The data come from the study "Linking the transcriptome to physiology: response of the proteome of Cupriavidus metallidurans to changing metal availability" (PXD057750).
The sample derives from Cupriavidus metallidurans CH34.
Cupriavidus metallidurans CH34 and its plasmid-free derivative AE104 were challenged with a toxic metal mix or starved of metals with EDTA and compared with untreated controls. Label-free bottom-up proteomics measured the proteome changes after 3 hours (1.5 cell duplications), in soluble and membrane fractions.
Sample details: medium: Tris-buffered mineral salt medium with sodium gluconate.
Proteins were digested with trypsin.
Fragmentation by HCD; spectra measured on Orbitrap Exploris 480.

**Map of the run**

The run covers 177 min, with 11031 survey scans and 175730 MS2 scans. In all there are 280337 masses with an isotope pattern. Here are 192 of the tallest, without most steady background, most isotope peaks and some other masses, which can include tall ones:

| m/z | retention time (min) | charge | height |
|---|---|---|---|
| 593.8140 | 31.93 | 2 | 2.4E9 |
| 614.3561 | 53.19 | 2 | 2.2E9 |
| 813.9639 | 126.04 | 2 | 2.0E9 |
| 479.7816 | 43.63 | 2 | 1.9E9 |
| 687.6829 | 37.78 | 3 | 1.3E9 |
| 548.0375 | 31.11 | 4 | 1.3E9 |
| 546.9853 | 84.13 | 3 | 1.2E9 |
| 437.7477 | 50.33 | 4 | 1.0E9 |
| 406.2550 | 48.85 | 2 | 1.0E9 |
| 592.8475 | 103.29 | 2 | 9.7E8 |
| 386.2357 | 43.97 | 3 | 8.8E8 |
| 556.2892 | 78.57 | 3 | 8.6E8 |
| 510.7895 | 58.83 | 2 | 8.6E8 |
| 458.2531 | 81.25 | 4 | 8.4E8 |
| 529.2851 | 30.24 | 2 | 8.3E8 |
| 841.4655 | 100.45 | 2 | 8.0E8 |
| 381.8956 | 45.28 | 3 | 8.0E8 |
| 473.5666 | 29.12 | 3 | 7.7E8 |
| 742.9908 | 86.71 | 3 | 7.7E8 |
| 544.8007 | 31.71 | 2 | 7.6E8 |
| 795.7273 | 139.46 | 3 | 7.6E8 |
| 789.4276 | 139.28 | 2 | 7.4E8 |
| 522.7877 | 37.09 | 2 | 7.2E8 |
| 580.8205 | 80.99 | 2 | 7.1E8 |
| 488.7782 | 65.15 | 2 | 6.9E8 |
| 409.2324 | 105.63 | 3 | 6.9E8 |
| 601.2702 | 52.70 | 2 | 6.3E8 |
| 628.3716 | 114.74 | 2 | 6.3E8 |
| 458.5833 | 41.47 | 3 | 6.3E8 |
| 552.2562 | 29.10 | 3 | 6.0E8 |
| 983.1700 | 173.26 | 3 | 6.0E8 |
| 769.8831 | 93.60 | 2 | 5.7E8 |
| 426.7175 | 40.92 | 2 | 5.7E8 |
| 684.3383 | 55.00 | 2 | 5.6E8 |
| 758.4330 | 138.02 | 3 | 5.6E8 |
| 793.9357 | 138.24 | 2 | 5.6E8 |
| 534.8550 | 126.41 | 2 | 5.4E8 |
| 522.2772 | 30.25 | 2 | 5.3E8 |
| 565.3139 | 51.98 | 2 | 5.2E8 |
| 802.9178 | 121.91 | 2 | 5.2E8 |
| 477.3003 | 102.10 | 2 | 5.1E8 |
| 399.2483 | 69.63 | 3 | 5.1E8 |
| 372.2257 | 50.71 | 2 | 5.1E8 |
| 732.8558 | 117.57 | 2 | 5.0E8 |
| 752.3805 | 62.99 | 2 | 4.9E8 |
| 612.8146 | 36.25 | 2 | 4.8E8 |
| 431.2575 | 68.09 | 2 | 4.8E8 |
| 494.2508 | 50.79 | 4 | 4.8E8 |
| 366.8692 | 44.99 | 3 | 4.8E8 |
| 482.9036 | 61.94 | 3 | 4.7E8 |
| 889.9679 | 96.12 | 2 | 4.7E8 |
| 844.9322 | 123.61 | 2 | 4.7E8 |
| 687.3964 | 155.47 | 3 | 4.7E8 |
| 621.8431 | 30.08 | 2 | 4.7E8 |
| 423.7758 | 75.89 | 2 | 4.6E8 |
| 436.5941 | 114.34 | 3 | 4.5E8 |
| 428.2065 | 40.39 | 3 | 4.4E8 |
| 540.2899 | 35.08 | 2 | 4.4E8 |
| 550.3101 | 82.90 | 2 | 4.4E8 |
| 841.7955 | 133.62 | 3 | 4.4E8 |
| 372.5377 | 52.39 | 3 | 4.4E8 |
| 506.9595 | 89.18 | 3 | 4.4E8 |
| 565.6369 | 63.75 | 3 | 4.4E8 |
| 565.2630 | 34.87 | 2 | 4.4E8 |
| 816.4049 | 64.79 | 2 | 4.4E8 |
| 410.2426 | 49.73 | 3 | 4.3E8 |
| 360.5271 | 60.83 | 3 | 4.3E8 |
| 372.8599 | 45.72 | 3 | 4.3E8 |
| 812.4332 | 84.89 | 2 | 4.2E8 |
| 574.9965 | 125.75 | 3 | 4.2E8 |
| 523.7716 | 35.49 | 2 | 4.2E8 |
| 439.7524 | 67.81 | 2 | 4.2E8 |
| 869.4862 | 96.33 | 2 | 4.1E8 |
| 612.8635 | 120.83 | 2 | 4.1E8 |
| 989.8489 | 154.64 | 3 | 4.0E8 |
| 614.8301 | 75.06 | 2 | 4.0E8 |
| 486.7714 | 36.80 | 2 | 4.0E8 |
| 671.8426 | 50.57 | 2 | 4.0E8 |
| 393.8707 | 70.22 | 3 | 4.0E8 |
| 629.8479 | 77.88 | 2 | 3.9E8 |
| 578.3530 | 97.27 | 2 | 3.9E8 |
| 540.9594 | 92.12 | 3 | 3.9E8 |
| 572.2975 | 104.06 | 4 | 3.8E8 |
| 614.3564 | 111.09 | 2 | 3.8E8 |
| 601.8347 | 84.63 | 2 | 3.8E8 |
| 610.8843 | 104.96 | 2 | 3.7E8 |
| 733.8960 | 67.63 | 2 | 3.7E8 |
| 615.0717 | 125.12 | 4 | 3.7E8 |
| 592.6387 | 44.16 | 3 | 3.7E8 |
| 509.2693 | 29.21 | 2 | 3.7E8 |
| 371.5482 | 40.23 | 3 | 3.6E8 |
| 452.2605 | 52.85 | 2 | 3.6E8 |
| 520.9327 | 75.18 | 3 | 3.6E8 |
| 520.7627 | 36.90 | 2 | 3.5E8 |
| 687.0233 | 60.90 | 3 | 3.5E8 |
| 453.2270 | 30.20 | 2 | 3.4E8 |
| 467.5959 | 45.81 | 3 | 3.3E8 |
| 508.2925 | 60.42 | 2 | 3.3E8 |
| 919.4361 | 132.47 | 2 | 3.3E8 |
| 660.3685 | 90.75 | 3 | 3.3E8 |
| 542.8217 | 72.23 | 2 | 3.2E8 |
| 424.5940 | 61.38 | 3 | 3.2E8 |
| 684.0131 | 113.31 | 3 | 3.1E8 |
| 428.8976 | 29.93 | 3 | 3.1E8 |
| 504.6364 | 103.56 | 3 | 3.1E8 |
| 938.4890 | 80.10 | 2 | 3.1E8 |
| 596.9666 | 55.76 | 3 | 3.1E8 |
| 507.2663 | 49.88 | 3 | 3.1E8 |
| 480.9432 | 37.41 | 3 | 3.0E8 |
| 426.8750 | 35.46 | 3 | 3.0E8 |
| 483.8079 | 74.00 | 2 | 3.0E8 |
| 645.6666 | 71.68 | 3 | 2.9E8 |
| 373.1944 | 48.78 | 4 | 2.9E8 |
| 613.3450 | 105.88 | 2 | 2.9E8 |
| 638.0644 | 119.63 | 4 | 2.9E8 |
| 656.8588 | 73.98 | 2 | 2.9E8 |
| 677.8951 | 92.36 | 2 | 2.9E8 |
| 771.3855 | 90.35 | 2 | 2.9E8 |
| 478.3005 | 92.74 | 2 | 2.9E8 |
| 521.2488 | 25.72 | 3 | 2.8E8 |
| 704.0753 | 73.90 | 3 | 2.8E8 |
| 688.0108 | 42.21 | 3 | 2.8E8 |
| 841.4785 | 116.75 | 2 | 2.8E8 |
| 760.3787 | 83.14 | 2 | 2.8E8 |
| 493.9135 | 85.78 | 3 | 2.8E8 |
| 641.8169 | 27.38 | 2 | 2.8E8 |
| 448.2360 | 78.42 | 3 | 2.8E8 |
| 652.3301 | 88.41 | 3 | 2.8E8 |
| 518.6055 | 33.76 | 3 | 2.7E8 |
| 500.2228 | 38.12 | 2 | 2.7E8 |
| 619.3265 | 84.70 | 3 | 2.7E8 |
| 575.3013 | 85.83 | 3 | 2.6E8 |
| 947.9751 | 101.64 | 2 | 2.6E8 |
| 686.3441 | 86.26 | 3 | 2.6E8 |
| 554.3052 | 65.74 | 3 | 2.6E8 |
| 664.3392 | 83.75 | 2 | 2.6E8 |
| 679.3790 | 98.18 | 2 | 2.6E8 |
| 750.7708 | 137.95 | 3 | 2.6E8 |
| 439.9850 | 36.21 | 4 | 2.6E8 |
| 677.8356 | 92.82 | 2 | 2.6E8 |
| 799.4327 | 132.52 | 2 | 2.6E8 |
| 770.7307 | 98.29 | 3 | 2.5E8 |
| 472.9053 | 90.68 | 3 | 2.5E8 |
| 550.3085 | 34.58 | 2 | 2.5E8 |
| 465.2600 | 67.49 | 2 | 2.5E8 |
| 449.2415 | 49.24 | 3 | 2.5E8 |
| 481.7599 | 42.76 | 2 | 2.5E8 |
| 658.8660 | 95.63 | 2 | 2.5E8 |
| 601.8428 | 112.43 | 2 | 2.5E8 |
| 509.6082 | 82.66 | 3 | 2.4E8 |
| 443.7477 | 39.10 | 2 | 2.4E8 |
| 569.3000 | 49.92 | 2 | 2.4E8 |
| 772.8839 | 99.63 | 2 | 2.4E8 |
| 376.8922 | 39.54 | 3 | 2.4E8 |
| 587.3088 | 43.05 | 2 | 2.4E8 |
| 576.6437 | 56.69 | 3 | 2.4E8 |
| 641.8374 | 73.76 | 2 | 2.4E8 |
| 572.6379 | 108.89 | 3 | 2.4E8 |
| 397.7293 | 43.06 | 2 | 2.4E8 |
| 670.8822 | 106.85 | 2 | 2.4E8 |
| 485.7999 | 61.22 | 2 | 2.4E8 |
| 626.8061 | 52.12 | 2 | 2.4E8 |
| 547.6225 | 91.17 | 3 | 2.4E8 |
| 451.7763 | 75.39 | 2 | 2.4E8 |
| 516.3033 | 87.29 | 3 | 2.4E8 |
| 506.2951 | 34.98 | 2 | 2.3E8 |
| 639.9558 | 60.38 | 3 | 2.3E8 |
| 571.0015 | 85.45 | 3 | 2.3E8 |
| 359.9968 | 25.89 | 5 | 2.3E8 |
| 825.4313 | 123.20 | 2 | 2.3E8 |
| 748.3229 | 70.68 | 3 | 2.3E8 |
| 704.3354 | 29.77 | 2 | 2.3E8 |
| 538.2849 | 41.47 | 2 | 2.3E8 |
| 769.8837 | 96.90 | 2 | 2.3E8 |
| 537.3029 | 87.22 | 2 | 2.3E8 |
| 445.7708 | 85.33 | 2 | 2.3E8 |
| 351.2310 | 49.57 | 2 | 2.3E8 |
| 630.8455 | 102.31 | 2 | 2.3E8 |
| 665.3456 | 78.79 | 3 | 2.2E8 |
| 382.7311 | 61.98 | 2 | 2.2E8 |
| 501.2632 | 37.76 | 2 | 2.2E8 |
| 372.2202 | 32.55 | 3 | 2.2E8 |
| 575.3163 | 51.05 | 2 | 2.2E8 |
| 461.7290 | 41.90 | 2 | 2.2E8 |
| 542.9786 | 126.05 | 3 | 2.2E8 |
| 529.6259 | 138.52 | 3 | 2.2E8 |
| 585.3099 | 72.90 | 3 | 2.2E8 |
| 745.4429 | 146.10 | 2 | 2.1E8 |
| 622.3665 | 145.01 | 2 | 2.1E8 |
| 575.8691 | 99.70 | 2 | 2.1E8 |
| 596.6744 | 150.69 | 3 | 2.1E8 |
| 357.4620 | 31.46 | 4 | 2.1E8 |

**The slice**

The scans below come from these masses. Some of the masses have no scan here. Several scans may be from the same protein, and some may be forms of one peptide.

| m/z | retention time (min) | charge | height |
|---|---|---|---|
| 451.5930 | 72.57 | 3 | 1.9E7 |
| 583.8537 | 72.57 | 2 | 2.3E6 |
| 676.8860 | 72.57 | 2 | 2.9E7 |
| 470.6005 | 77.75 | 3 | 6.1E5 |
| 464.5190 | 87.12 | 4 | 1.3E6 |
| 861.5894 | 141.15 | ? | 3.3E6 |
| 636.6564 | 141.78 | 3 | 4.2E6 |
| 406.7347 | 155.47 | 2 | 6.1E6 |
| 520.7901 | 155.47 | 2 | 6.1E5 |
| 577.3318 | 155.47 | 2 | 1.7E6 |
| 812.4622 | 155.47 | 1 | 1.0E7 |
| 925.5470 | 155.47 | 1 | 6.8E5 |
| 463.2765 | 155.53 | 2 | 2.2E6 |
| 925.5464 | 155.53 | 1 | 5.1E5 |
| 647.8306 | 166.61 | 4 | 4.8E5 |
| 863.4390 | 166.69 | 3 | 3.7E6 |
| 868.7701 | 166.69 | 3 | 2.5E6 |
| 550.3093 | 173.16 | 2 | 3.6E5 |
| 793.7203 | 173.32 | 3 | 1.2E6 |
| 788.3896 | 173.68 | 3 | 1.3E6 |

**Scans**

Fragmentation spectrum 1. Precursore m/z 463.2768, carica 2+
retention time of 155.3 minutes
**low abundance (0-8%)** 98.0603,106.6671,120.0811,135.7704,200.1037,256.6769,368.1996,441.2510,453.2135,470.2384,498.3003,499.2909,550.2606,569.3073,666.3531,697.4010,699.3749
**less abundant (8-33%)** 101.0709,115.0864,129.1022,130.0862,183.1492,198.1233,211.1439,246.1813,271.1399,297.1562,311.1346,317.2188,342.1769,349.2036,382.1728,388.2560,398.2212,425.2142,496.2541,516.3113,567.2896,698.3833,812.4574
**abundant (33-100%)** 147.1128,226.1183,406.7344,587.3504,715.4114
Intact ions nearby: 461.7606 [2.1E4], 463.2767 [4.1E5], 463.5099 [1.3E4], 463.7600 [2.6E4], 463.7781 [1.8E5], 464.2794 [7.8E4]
Assignments:
* 147.1128 = y1
* 246.1813 = y2
* 317.2188 = y3
* 388.2560 = y4
* 516.3113 = y5
* 587.3504 = y6
* 715.4114 = y7
* 812.4574 = y8
* 406.7344 = y8++
* 211.1439 = b2
* 129.1022 = y1-H2O
* 130.0862 = y1-NH3
* 499.2909 = y5-NH3
* 698.3833 = y7-NH3
* 398.2212 = y8-NH3++
* 183.1492 = a2
* 198.1233 = int PQ-CO
* 200.1037 = int QA
* 226.1183 = int PQ
* 271.1399 = int AQA
* 297.1562 = int PQA
* 342.1769 = int AQAA
* 425.2142 = int PQAQ
* 496.2541 = int PQAQA
* 567.2896 = int PQAQAA
* 101.0709 = imm. Q
Peptide matches: {"LPQAQAAVK": "confident, 99%"}
Protein: Malate dehydrogenase (mdh, Q1LKG0)

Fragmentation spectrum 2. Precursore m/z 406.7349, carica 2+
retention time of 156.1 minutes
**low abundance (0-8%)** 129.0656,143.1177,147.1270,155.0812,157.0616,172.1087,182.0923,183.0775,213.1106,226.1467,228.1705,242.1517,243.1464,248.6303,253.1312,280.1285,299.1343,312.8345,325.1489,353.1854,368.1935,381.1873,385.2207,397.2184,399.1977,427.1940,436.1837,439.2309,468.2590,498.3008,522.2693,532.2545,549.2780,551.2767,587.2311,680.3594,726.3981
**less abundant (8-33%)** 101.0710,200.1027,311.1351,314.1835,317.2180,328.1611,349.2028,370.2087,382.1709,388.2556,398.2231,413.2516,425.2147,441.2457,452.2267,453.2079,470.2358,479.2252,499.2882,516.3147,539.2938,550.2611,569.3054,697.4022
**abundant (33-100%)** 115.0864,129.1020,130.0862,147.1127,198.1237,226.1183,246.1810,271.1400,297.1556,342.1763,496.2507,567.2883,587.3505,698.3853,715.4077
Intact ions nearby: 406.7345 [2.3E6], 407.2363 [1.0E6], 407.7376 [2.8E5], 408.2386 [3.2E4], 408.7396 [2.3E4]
Against scan 1, this peptide measures about 113.08 Da lighter. Recurring here: that scan's y1, y2, y3, y4, y5, y6 and y7.
Assignments:
* 147.1127 = y1
* 246.1810 = y2
* 317.2180 = y3
* 388.2556 = y4
* 516.3147 = y5
* 587.3505 = y6
* 715.4077 = y7
* 226.1183 = b2
* 297.1556 = b3
* 425.2147 = b4
* 496.2507 = b5
* 567.2883 = b6
* 129.1020 = y1-H2O
* 130.0862 = y1-NH3
* 228.1705 = y2-H2O
* 499.2882 = y5-NH3
* 698.3853 = y7-NH3
* 280.1285 = b3-NH3
* 479.2252 = b5-NH3
* 549.2780 = b6-H2O
* 550.2611 = b6-NH3
* 198.1237 = a2
* 397.2184 = a4
* 468.2590 = a5
* 539.2938 = a6
* 398.2231 = precursor-NH3++
* 172.1087 = int QA-CO
* 200.1027 = int QA
* 242.1517 = int AAV
* 271.1400 = int AQA
* 328.1611 = int QAQ
* 342.1763 = int AQAA
* 370.2087 = int QAAV
* 399.1977 = int QAQA
* 101.0710 = imm. Q
Peptide matches: {"PQAQAAVK": "confident, 99%"}
Protein: Malate dehydrogenase (mdh, Q1LKG0)

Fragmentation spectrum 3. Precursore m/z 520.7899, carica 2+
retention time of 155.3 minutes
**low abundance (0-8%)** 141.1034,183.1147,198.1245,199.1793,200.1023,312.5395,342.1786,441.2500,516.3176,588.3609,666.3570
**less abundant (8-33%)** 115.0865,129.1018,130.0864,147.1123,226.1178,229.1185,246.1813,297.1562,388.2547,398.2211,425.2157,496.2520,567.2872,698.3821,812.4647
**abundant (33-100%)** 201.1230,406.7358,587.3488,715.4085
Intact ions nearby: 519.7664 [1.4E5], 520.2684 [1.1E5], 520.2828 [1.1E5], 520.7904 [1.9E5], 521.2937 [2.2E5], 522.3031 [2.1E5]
Against scan 1, this peptide measures about 115.03 Da heavier. Shared peaks include scan 1's y1, y2, y4, y5, y6, y7, y8 and y8++.
Assignments:
* 147.1123 = y1
* 246.1813 = y2
* 388.2547 = y4
* 516.3176 = y5
* 587.3488 = y6
* 715.4085 = y7
* 812.4647 = y8
* 406.7358 = y8++
* 229.1185 = b2
* 129.1018 = y1-H2O
* 130.0864 = y1-NH3
* 698.3821 = y7-NH3
* 398.2211 = y8-NH3++
* 201.1230 = a2
* 198.1245 = int PQ-CO
* 200.1023 = int QA
* 226.1178 = int PQ
* 297.1562 = int PQA
* 342.1786 = int AQAA
* 425.2157 = int PQAQ
* 496.2520 = int PQAQA
* 567.2872 = int PQAQAA
Peptide matches: {"DLPQAQAAVK": "confident, 99%"}
Protein: Malate dehydrogenase (mdh, Q1LKG0)

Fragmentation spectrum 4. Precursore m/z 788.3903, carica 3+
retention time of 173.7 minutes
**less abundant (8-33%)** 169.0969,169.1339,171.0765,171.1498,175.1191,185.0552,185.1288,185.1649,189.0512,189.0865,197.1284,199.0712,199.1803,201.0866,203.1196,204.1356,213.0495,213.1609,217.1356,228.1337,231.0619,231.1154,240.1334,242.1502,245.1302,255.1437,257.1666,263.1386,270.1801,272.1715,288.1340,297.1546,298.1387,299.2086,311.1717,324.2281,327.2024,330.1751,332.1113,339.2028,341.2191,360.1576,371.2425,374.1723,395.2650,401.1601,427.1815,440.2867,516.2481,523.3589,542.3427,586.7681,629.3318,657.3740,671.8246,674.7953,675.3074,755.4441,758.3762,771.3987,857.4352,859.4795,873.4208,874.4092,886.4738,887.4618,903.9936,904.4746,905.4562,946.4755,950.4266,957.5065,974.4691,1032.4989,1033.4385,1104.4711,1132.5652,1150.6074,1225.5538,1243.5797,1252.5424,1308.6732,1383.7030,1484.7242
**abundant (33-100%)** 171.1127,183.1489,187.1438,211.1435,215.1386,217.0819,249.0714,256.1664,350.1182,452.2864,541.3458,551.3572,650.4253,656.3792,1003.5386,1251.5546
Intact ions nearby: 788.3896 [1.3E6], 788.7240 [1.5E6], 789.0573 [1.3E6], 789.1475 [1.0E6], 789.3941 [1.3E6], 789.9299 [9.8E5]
Assignments:
* 249.0714 = y2
* 350.1182 = y3
* 256.1664 = b3
* 516.2481 = b5
* 629.3318 = b6
* 758.3762 = b7
* 1033.4385 = b9
* 1104.4711 = b10
* 1251.5546 = b11
* 231.0619 = y2-H2O
* 332.1113 = y3-H2O
* 771.3987 = y8-H2O
Peptide matches: {"GVVMELEDC(+57.02)AFPLLAGVVITDD": "fairly confident, 90%"}
Protein: Malate dehydrogenase (mdh, Q1LKG0)

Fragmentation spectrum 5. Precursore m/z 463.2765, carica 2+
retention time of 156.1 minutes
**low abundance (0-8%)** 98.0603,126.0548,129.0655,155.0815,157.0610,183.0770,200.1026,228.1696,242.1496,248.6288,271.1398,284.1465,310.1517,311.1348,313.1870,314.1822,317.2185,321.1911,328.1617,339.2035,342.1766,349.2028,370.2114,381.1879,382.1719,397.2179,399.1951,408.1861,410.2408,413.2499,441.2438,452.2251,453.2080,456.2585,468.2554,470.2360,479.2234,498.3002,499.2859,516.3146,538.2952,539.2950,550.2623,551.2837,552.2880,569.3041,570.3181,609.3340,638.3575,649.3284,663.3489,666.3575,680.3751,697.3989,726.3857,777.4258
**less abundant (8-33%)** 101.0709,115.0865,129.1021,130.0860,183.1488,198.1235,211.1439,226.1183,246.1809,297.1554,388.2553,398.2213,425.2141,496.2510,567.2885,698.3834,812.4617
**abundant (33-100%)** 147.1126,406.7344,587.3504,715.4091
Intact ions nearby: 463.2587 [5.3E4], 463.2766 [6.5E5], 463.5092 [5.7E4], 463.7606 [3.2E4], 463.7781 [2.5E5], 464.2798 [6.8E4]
Same precursor as scan 1. The peaks in common include scan 1's y2, y3, y4, y5, y6, y7, y8 and y8++.
Assignments:
* 147.1126 = y1
* 246.1809 = y2
* 317.2185 = y3
* 388.2553 = y4
* 516.3146 = y5
* 587.3504 = y6
* 715.4091 = y7
* 812.4617 = y8
* 406.7344 = y8++
* 211.1439 = b2
* 339.2035 = b3
* 410.2408 = b4
* 538.2952 = b5
* 609.3340 = b6
* 680.3751 = b7
* 129.1021 = y1-H2O
* 130.0860 = y1-NH3
* 228.1696 = y2-H2O
* 499.2859 = y5-NH3
* 570.3181 = y6-NH3
* 698.3834 = y7-NH3
* 398.2213 = y8-NH3++
* 321.1911 = b3-H2O
* 663.3489 = b7-NH3
* 183.1488 = a2
* 198.1235 = int PQ-CO
* 200.1026 = int QA
* 226.1183 = int PQ
* 242.1496 = int AAV
* 271.1398 = int AQA
* 297.1554 = int PQA
* 328.1617 = int QAQ
* 342.1766 = int AQAA
* 399.1951 = int QAQA
* 425.2141 = int PQAQ
* 496.2510 = int PQAQA
* 567.2885 = int PQAQAA
* 101.0709 = imm. Q
Peptide matches: {"LPQAQAAVK": "confident, 99%"}
Protein: Malate dehydrogenase (mdh, Q1LKG0)

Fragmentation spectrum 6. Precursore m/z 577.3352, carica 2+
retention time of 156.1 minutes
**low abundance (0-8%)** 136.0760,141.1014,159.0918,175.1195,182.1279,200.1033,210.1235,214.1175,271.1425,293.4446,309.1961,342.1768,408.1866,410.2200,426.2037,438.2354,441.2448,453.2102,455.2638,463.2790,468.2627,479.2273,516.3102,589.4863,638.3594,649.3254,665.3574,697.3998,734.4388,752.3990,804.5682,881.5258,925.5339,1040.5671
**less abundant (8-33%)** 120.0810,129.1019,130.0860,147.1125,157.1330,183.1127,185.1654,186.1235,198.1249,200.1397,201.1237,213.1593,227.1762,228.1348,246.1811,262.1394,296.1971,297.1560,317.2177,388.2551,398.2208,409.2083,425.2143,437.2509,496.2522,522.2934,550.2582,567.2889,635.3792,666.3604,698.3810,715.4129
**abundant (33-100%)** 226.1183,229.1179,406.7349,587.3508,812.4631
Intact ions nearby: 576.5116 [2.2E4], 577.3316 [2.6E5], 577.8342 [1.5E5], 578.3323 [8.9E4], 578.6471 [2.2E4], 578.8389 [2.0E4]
Against scan 3, this peptide measures about 113.09 Da heavier. The two peak together, so the shorter may have broken off the longer in the ion source. Recurring here: that scan's y1, y2, y4, y5, y6, y7, y8 and y8++.
Assignments:
* 147.1125 = y1
* 246.1811 = y2
* 317.2177 = y3
* 388.2551 = y4
* 516.3102 = y5
* 587.3508 = y6
* 715.4129 = y7
* 812.4631 = y8
* 406.7349 = y8++
* 463.2790 = y9++
* 1040.5671 = y10
* 229.1179 = b2
* 129.1019 = y1-H2O
* 130.0860 = y1-NH3
* 698.3810 = y7-NH3
* 398.2208 = y8-NH3++
* 201.1237 = a2
* 198.1249 = int PQ-CO
* 200.1033 = int QA
* 226.1183 = int PQ
* 297.1560 = int PQA
* 342.1768 = int AQAA
* 425.2143 = int PQAQ
* 496.2522 = int PQAQA
* 567.2889 = int PQAQAA
Peptide matches: {"LDLPQAQAAVK": "confident, 99%"}
Protein: Malate dehydrogenase (mdh, Q1LKG0)

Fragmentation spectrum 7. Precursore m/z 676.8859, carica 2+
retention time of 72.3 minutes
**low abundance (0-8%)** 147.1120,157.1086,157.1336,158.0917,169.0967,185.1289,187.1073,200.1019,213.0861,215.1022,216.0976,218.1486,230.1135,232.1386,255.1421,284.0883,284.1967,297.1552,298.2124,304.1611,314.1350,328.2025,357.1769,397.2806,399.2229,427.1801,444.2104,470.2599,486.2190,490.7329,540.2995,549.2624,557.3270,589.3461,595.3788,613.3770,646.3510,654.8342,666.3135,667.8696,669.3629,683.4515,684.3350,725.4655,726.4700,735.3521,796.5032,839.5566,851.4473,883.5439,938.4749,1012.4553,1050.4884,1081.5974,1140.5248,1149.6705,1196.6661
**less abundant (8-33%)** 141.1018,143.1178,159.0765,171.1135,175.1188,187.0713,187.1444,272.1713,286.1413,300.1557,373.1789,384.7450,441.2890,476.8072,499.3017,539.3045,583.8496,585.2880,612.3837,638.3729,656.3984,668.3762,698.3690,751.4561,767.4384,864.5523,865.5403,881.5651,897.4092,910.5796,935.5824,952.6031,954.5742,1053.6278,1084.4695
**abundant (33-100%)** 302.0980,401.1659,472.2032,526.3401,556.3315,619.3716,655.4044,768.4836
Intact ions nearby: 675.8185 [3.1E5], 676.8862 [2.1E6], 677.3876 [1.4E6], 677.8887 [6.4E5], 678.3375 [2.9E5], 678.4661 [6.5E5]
Assignments:
* 175.1188 = y1
* 272.1713 = y2
* 556.3315 = y5
* 655.4044 = y6
* 328.2025 = y6++
* 768.4836 = y7
* 384.7450 = y7++
* 881.5651 = y8
* 441.2890 = y8++
* 952.6031 = y9
* 476.8072 = y9++
* 526.3401 = y10++
* 583.8496 = y11++
* 619.3716 = y12++
* 187.0713 = b2
* 302.0980 = b3
* 401.1659 = b4
* 472.2032 = b5
* 585.2880 = b6
* 698.3690 = b7
* 1081.5974 = b11
* 157.1086 = y1-H2O
* 158.0917 = y1-NH3
* 255.1421 = y2-NH3
* 539.3045 = y5-NH3
* 638.3729 = y6-NH3
* 751.4561 = y7-NH3
* 935.5824 = y9-NH3
* 1149.6705 = y11-NH3
* 284.0883 = b3-H2O
* 159.0765 = a2
* 444.2104 = a5
* 668.3762 = precursor-NH3++
* 143.1178 = int VA-CO
* 157.1336 = int AL-CO
* 171.1135 = int VA
* 185.1289 = int AL
* 187.1073 = int DV-CO
* 215.1022 = int DV
* 284.1967 = int VAL
* 286.1413 = int ADV
* 298.2124 = int ALL
* 357.1769 = int ADVA
* 397.2806 = int VALL
* 399.2229 = int DVAL
Peptide matches: {"DADVALLVGARPR": "confident, 99%"}
Protein: Malate dehydrogenase (mdh, Q1LKG0)

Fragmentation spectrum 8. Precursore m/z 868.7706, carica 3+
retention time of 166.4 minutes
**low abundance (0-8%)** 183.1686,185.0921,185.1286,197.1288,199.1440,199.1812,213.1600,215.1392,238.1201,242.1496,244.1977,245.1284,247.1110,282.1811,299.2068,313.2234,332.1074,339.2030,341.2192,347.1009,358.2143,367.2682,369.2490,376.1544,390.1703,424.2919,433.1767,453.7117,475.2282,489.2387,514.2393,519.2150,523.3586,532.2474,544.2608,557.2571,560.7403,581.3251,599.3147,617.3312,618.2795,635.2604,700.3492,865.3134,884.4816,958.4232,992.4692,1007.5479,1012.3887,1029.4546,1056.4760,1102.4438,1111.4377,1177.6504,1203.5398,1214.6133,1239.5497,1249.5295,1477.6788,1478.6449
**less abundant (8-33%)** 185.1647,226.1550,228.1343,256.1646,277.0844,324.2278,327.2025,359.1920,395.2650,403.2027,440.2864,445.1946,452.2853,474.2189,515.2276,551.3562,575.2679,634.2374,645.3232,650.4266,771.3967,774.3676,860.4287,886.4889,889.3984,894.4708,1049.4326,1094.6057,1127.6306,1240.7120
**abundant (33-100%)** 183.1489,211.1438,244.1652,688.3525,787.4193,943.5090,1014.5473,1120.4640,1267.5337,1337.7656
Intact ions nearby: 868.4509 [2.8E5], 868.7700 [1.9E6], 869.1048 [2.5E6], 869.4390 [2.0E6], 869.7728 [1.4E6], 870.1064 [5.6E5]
Assignments:
* 244.1652 = y2
* 359.1920 = y3
* 474.2189 = y4
* 575.2679 = y5
* 688.3525 = y6
* 787.4193 = y7
* 886.4889 = y8
* 943.5090 = y9
* 1014.5473 = y10
* 1127.6306 = y11
* 1240.7120 = y12
* 1337.7656 = y13
* 256.1646 = b3
* 403.2027 = b4
* 532.2474 = b5
* 645.3232 = b6
* 774.3676 = b7
* 889.3984 = b8
* 1049.4326 = b9
* 1120.4640 = b10
* 1267.5337 = b11
* 1477.6788 = b13
* 226.1550 = y2-H2O
* 557.2571 = y5-H2O
* 339.2030 = b4-CH4SO
* 581.3251 = b6-CH4SO
* 1102.4438 = b10-H2O
* 1203.5398 = b11-CH4SO
* 1249.5295 = b11-H2O
* 617.3312 = a6
* 183.1489 = int PL-CO
* 185.1286 = int LA
* 185.1647 = int VI-CO
* 197.1288 = int IT-H2O
* 199.1440 = int VV
* 211.1438 = int PL
* 213.1600 = int VI
* 215.1392 = int IT
* 228.1343 = int AGV
* 242.1496 = int LAG
* 245.1284 = int FP
* 247.1110 = int VM(+15.99)
* 277.0844 = int M(+15.99)E
* 324.2278 = int PLL
* 327.2025 = int AGVV
* 332.1074 = int TDD
* 341.2192 = int LAGV
* 347.1009 = int DC(+57.02)A
* 358.2143 = int FPL
* 369.2490 = int GVVI
* 376.1544 = int VM(+15.99)E
* 390.1703 = int M(+15.99)EL
* 395.2650 = int PLLA
* 445.1946 = int ITDD
* 452.2853 = int PLLAG
* 489.2387 = int VM(+15.99)EL
* 519.2150 = int M(+15.99)ELE
* 551.3562 = int PLLAGV
Peptide matches: {"GVVM(+15.99)ELEDC(+57.02)AFPLLAGVVITDDPK": "confident, 99%"}
Protein: Malate dehydrogenase (mdh, Q1LKG0)

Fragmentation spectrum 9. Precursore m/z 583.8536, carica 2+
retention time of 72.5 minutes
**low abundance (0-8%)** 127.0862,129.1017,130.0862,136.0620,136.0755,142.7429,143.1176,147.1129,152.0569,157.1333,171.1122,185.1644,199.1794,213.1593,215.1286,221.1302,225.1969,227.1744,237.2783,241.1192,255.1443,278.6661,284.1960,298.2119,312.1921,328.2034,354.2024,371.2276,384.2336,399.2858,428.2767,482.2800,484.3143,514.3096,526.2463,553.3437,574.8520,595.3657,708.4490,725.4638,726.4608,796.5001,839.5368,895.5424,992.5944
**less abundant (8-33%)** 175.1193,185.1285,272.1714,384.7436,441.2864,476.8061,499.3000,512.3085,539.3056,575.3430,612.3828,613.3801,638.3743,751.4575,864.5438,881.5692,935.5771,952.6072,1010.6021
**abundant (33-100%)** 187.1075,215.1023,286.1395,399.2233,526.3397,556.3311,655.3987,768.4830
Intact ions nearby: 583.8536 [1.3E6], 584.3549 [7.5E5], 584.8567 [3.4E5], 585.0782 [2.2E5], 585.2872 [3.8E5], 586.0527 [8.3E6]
Against scan 7, this peptide measures about 186.06 Da lighter. The two peak together, so the shorter may have broken off the longer in the ion source. The peaks in common include that scan's y6++, y7, y7++, y8, y8++, y9, y9++ and y10++. Shifted by that mass: that scan's b4 to 215.1023 (b2 here), b5 to 286.1395 (b3 here), b6 to 399.2233 (b4 here), b7 to 512.3085 (b5 here), b11 to 895.5424 (b9 here).
Assignments:
* 175.1193 = y1
* 272.1714 = y2
* 428.2767 = y3
* 556.3311 = y5
* 278.6661 = y5++
* 655.3987 = y6
* 328.2034 = y6++
* 768.4830 = y7
* 384.7436 = y7++
* 881.5692 = y8
* 441.2864 = y8++
* 952.6072 = y9
* 476.8061 = y9++
* 526.3397 = y10++
* 215.1023 = b2
* 286.1395 = b3
* 399.2233 = b4
* 512.3085 = b5
* 895.5424 = b9
* 992.5944 = b10
* 255.1443 = y2-NH3
* 482.2800 = y4-NH3
* 539.3056 = y5-NH3
* 638.3743 = y6-NH3
* 751.4575 = y7-NH3
* 864.5438 = y8-NH3
* 935.5771 = y9-NH3
* 187.1075 = a2
* 371.2276 = a4
* 484.3143 = a5
* 574.8520 = precursor-H2O++
* 575.3430 = precursor-NH3++
* 143.1176 = int VA-CO
* 157.1333 = int AL-CO
* 171.1122 = int VA
* 185.1285 = int AL
* 185.1644 = int LV-CO
* 199.1794 = int LL-CO
* 213.1593 = int LV
* 227.1744 = int LL
* 284.1960 = int VAL
* 298.2119 = int ALL
* 384.2336 = int VGAR
Peptide matches: {"DVALLVGARPR": "confident, 99%"}
Protein: Malate dehydrogenase (mdh, Q1LKG0)

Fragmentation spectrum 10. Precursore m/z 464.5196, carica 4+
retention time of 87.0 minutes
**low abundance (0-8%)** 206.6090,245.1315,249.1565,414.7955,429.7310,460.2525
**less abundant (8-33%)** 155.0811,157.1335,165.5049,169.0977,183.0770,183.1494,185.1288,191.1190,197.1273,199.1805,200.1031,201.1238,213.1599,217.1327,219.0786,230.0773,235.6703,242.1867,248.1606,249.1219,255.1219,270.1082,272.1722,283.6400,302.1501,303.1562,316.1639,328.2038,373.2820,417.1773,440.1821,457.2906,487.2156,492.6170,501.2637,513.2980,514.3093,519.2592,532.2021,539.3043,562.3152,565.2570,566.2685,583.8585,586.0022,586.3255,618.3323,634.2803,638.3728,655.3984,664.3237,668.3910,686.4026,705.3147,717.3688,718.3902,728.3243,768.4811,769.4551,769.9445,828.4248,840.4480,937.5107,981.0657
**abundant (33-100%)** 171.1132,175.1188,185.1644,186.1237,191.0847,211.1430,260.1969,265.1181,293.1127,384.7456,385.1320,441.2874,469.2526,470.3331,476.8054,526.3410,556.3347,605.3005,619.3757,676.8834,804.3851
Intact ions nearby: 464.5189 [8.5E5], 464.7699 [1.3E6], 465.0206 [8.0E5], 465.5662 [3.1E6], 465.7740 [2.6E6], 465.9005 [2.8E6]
Compared with scan 7, this peptide measures about 502.29 Da heavier. The peaks in common include scan 7's y6++, y7, y7++, y8++, y9++, y10++, y11++ and y12++. Shifted by that mass: scan 7's b3 to 804.3851 (b7 here).
Assignments:
* 175.1188 = y1
* 272.1722 = y2
* 556.3347 = y5
* 655.3984 = y6
* 328.2038 = y6++
* 768.4811 = y7
* 384.7456 = y7++
* 441.2874 = y8++
* 476.8054 = y9++
* 526.3410 = y10++
* 583.8585 = y11++
* 619.3757 = y12++
* 676.8834 = y13++
* 769.4551 = y14++
* 513.2980 = y14+++
* 562.3152 = y15+++
* 586.0022 = y16+++
* 171.1132 = b2
* 618.3323 = b5
* 804.3851 = b7
* 539.3043 = y5-NH3
* 638.3728 = y6-NH3
* 487.2156 = int K(+57.02)DAD
* 519.2592 = int AFK(+57.02)D
Peptide matches: {"VAFK(+57.02)DADVALLVGARPR": "fairly confident, 85%"}
Protein: Malate dehydrogenase (mdh, Q1LKG0)

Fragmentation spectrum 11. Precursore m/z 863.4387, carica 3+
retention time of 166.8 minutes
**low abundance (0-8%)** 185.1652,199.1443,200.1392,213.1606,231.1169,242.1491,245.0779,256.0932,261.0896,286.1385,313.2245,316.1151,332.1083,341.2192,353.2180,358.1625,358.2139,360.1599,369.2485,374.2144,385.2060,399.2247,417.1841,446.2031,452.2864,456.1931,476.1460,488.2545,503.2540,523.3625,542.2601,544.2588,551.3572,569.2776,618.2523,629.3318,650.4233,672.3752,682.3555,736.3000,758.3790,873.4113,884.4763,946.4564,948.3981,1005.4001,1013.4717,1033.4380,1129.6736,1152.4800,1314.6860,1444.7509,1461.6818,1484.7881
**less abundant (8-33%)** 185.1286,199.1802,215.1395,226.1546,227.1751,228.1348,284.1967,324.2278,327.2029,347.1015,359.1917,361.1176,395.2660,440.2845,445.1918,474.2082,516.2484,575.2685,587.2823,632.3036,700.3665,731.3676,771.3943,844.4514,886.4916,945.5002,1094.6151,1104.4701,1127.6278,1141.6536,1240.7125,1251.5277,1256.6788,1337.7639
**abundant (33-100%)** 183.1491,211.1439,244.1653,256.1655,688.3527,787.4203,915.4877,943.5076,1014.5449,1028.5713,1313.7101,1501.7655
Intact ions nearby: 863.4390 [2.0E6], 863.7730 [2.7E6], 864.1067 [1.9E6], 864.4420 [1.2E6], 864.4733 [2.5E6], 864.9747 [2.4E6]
Relative to scan 8, this peptide measures about 16.00 Da lighter. The peaks in common include that scan's y6, y7, y8, y9, y10, y11, y12 and y13. Moved by the same mass: that scan's b5 to 516.2484, b6 to 629.3318, b7 to 758.3790, b8 to 873.4113, b9 to 1033.4380.
Assignments:
* 244.1653 = y2
* 359.1917 = y3
* 575.2685 = y5
* 688.3527 = y6
* 787.4203 = y7
* 886.4916 = y8
* 943.5076 = y9
* 1014.5449 = y10
* 1127.6278 = y11
* 1240.7125 = y12
* 1337.7639 = y13
* 256.1655 = b3
* 516.2484 = b5
* 629.3318 = b6
* 758.3790 = b7
* 873.4113 = b8
* 1033.4380 = b9
* 1104.4701 = b10
* 1251.5277 = b11
* 1461.6818 = b13
* 226.1546 = y2-H2O
* 385.2060 = y7-H2O++
* 488.2545 = a5
* 228.1348 = int AGV
* 242.1491 = int LAG
* 324.2278 = int PLL
* 327.2029 = int AGVV
* 332.1083 = int TDD
* 341.2192 = int LAGV
* 347.1015 = int DC(+57.02)A
* 358.1625 = int LED
* 358.2139 = int FPL
* 360.1599 = int VME
* 369.2485 = int GVVI
* 395.2660 = int PLLA
* 445.1918 = int ITDD
* 452.2864 = int PLLAG
* 476.1460 = int EDC(+57.02)A
* 551.3572 = int PLLAGV
Peptide matches: {"GVVMELEDC(+57.02)AFPLLAGVVITDDPK": "confident, 99%"}
Protein: Malate dehydrogenase (mdh, Q1LKG0)

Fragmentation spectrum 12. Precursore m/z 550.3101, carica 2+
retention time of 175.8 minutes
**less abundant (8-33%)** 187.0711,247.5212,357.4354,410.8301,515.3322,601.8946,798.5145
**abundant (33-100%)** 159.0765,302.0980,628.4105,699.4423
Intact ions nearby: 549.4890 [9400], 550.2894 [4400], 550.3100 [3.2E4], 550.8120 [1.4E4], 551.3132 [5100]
Relative to scan 7, the neutral mass is about 253.15 Da lighter. Recurring here: that scan's b2 and b3. Moved by the same mass: scan 7's y7 to 515.3322 (y5 here), y8 to 628.4105 (y6 here), y9 to 699.4423 (y7 here).
Assignments:
* 515.3322 = y5
* 628.4105 = y6
* 699.4423 = y7
* 798.5145 = y8
* 187.0711 = b2
* 302.0980 = b3
* 159.0765 = a2
Peptide matches: {"DADVALLVGAR": "confident, 99%"}
Protein: Malate dehydrogenase (mdh, Q1LKG0)

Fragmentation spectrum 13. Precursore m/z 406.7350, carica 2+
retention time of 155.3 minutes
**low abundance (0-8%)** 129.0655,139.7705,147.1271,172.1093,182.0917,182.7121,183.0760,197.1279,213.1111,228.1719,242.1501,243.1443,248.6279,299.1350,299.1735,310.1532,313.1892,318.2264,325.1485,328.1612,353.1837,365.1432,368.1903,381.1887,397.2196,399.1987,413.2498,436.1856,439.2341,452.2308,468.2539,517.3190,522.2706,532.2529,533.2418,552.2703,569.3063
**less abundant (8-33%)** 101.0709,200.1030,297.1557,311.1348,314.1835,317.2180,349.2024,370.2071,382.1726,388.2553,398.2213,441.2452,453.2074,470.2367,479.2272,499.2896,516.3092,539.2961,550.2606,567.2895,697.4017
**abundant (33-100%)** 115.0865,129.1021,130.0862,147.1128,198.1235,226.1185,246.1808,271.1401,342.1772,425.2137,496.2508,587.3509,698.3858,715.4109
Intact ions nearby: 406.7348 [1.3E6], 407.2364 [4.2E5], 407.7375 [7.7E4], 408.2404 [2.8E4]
The same precursor as scan 2. The peaks in common include that scan's b6, y1, y2, y3, y4, y5, y6 and y7.
Assignments:
* 147.1128 = y1
* 246.1808 = y2
* 317.2180 = y3
* 388.2553 = y4
* 516.3092 = y5
* 587.3509 = y6
* 715.4109 = y7
* 226.1185 = b2
* 297.1557 = b3
* 425.2137 = b4
* 496.2508 = b5
* 567.2895 = b6
* 129.1021 = y1-H2O
* 130.0862 = y1-NH3
* 228.1719 = y2-H2O
* 499.2896 = y5-NH3
* 698.3858 = y7-NH3
* 479.2272 = b5-NH3
* 550.2606 = b6-NH3
* 198.1235 = a2
* 397.2196 = a4
* 468.2539 = a5
* 539.2961 = a6
* 398.2213 = precursor-NH3++
* 172.1093 = int QA-CO
* 200.1030 = int QA
* 242.1501 = int AAV
* 271.1401 = int AQA
* 328.1612 = int QAQ
* 342.1772 = int AQAA
* 370.2071 = int QAAV
* 399.1987 = int QAQA
* 101.0709 = imm. Q
Peptide matches: {"PQAQAAVK": "confident, 99%"}
Protein: Malate dehydrogenase (mdh, Q1LKG0)

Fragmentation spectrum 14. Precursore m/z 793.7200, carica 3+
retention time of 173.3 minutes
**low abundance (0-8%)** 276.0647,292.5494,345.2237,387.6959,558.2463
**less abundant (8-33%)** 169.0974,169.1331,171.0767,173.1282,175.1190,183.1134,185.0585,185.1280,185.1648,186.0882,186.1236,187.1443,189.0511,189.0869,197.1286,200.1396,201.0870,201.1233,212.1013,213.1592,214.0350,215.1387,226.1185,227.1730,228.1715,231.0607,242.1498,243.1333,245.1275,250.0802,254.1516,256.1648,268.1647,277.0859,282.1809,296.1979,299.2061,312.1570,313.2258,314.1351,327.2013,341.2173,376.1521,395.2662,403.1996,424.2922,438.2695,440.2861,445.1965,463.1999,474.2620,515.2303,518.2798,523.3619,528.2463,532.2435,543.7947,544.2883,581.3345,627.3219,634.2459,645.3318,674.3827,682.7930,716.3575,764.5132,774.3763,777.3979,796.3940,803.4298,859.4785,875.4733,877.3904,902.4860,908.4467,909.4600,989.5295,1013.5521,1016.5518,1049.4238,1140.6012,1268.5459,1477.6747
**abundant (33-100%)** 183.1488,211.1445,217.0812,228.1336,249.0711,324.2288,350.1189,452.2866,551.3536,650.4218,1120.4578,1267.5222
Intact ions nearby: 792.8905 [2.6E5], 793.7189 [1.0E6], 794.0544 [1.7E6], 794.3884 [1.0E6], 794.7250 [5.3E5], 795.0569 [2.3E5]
Compared with scan 4, this peptide measures about 15.99 Da heavier. The peaks in common include that scan's b3, y2 and y3. Moved by the same mass: that scan's b5 to 532.2435, b6 to 645.3318, b7 to 774.3763, b9 to 1049.4238, b10 to 1120.4578.
Assignments:
* 249.0711 = y2
* 350.1189 = y3
* 463.1999 = y4
* 902.4860 = y9
* 256.1648 = b3
* 403.1996 = b4
* 532.2435 = b5
* 645.3318 = b6
* 774.3763 = b7
* 1049.4238 = b9
* 1120.4578 = b10
* 1267.5222 = b11
* 1477.6747 = b13
* 231.0607 = y2-H2O
* 445.1965 = y4-H2O
* 627.3219 = b6-H2O
* 228.1715 = a3
* 228.1336 = int AGV
* 242.1498 = int LAG
* 324.2288 = int PLL
* 327.2013 = int AGVV
* 341.2173 = int LAGV
* 376.1521 = int VM(+15.99)E
* 395.2662 = int PLLA
* 452.2866 = int PLLAG
* 551.3536 = int PLLAGV
Peptide matches: {"GVVM(+15.99)ELEDC(+57.02)AFPLLAGVVITDD": "confident, 99%"}
Protein: Malate dehydrogenase (mdh, Q1LKG0)

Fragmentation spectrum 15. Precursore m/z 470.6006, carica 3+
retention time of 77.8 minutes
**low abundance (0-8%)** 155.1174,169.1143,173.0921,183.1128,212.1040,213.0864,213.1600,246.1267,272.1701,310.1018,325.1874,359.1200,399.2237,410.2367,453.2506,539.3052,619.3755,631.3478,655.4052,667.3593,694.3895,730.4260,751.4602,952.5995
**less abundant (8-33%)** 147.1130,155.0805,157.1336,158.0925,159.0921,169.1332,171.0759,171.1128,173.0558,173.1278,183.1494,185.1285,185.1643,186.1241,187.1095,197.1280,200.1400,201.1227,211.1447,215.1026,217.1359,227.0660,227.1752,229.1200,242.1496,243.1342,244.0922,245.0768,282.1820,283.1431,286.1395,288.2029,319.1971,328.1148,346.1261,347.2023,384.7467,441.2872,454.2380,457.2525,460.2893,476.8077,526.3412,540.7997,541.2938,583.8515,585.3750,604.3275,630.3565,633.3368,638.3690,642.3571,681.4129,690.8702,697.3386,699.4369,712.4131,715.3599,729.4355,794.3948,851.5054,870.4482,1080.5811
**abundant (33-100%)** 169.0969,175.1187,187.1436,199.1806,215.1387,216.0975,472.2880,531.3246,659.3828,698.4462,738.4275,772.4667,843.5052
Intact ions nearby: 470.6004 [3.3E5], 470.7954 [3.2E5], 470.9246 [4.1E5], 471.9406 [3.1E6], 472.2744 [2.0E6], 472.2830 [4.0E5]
Relative to scan 7, this peptide measures about 57.02 Da heavier. Recurring here: that scan's y6, y7++, y8++, y9, y9++, y10++, y11++ and y12++. Moved by the same mass: scan 7's b2 to 244.0922, b3 to 359.1200.
Assignments:
* 175.1187 = y1
* 272.1701 = y2
* 655.4052 = y6
* 384.7467 = y7++
* 441.2872 = y8++
* 952.5995 = y9
* 476.8077 = y9++
* 526.3412 = y10++
* 583.8515 = y11++
* 619.3755 = y12++
* 173.0558 = b1
* 244.0922 = b2
* 359.1200 = b3
* 158.0925 = y1-NH3
* 539.3052 = y5-NH3
* 638.3690 = y6-NH3
* 751.4602 = y7-NH3
* 216.0975 = a2
Peptide matches: {"(+57.02)-DADVALLVGARPR": "leaning, 75%", "D(+57.02)ADVALLVGARPR": "doubtful, 15%"}
Protein: Malate dehydrogenase (mdh, Q1LKG0)

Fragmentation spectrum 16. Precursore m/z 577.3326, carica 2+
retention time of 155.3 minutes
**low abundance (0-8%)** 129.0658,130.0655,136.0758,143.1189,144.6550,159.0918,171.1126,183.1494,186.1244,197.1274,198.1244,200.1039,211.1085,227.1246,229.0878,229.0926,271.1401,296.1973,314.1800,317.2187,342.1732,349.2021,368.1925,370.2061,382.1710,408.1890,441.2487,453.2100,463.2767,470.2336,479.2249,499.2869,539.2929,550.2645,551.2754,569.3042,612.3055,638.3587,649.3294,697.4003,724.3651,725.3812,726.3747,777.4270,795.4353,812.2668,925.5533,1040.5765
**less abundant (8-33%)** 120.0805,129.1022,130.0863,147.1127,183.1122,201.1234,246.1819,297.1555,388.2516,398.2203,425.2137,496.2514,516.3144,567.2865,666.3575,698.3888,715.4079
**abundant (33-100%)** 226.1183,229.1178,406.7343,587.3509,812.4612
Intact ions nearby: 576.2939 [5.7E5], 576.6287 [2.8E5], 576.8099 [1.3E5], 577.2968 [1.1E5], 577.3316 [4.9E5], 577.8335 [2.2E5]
Same precursor as scan 6. The peaks in common include scan 6's y4, y5, y6, y7, y8, y8++, y9++ and y10.
Assignments:
* 147.1127 = y1
* 246.1819 = y2
* 317.2187 = y3
* 388.2516 = y4
* 516.3144 = y5
* 587.3509 = y6
* 715.4079 = y7
* 812.4612 = y8
* 406.7343 = y8++
* 925.5533 = y9
* 463.2767 = y9++
* 1040.5765 = y10
* 229.1178 = b2
* 129.1022 = y1-H2O
* 130.0863 = y1-NH3
* 499.2869 = y5-NH3
* 698.3888 = y7-NH3
* 795.4353 = y8-NH3
* 398.2203 = y8-NH3++
* 211.1085 = b2-H2O
* 201.1234 = a2
* 143.1189 = int AV-CO
* 171.1126 = int AV
* 198.1244 = int PQ-CO
* 200.1039 = int QA
* 226.1183 = int PQ
* 271.1401 = int AQA
* 297.1555 = int PQA
* 370.2061 = int QAAV
* 425.2137 = int PQAQ
* 496.2514 = int PQAQA
* 567.2865 = int PQAQAA
Peptide matches: {"LDLPQAQAAVK": "confident, 99%"}
Protein: Malate dehydrogenase (mdh, Q1LKG0)

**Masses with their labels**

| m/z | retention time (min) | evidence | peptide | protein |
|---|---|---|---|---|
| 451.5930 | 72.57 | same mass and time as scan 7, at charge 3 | DADVALLVGARPR | mdh |
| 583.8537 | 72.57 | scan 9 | DVALLVGARPR | mdh |
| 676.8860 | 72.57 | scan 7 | DADVALLVGARPR | mdh |
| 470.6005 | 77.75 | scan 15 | (+57.02)-DADVALLVGARPR (site uncertain) | mdh |
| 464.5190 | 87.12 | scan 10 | VAFK(+57.02)DADVALLVGARPR | mdh |
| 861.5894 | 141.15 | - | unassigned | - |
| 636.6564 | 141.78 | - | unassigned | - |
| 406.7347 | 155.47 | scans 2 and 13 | PQAQAAVK | mdh |
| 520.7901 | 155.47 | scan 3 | DLPQAQAAVK | mdh |
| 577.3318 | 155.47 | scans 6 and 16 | LDLPQAQAAVK | mdh |
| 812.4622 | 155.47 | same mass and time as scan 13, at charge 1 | PQAQAAVK | mdh |
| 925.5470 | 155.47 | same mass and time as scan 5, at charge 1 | LPQAQAAVK | mdh |
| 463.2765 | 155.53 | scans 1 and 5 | LPQAQAAVK | mdh |
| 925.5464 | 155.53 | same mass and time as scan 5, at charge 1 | LPQAQAAVK | mdh |
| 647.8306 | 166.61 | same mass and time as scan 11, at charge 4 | GVVMELEDC(+57.02)AFPLLAGVVITDDPK | mdh |
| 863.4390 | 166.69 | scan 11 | GVVMELEDC(+57.02)AFPLLAGVVITDDPK | mdh |
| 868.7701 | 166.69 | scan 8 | GVVM(+15.99)ELEDC(+57.02)AFPLLAGVVITDDPK | mdh |
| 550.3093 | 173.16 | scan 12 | DADVALLVGAR | mdh |
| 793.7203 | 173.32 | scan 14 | GVVM(+15.99)ELEDC(+57.02)AFPLLAGVVITDD | mdh |
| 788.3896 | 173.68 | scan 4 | GVVMELEDC(+57.02)AFPLLAGVVITDD | mdh |

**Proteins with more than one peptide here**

- Scans 1, 2, 3, 4, 5, 6, 7, 8, 9, 10, 11, 12, 13, 14, 15 and 16: 10 peptides of Malate dehydrogenase (mdh, Q1LKG0). These scans cover residues 42-93 of its 327 residues.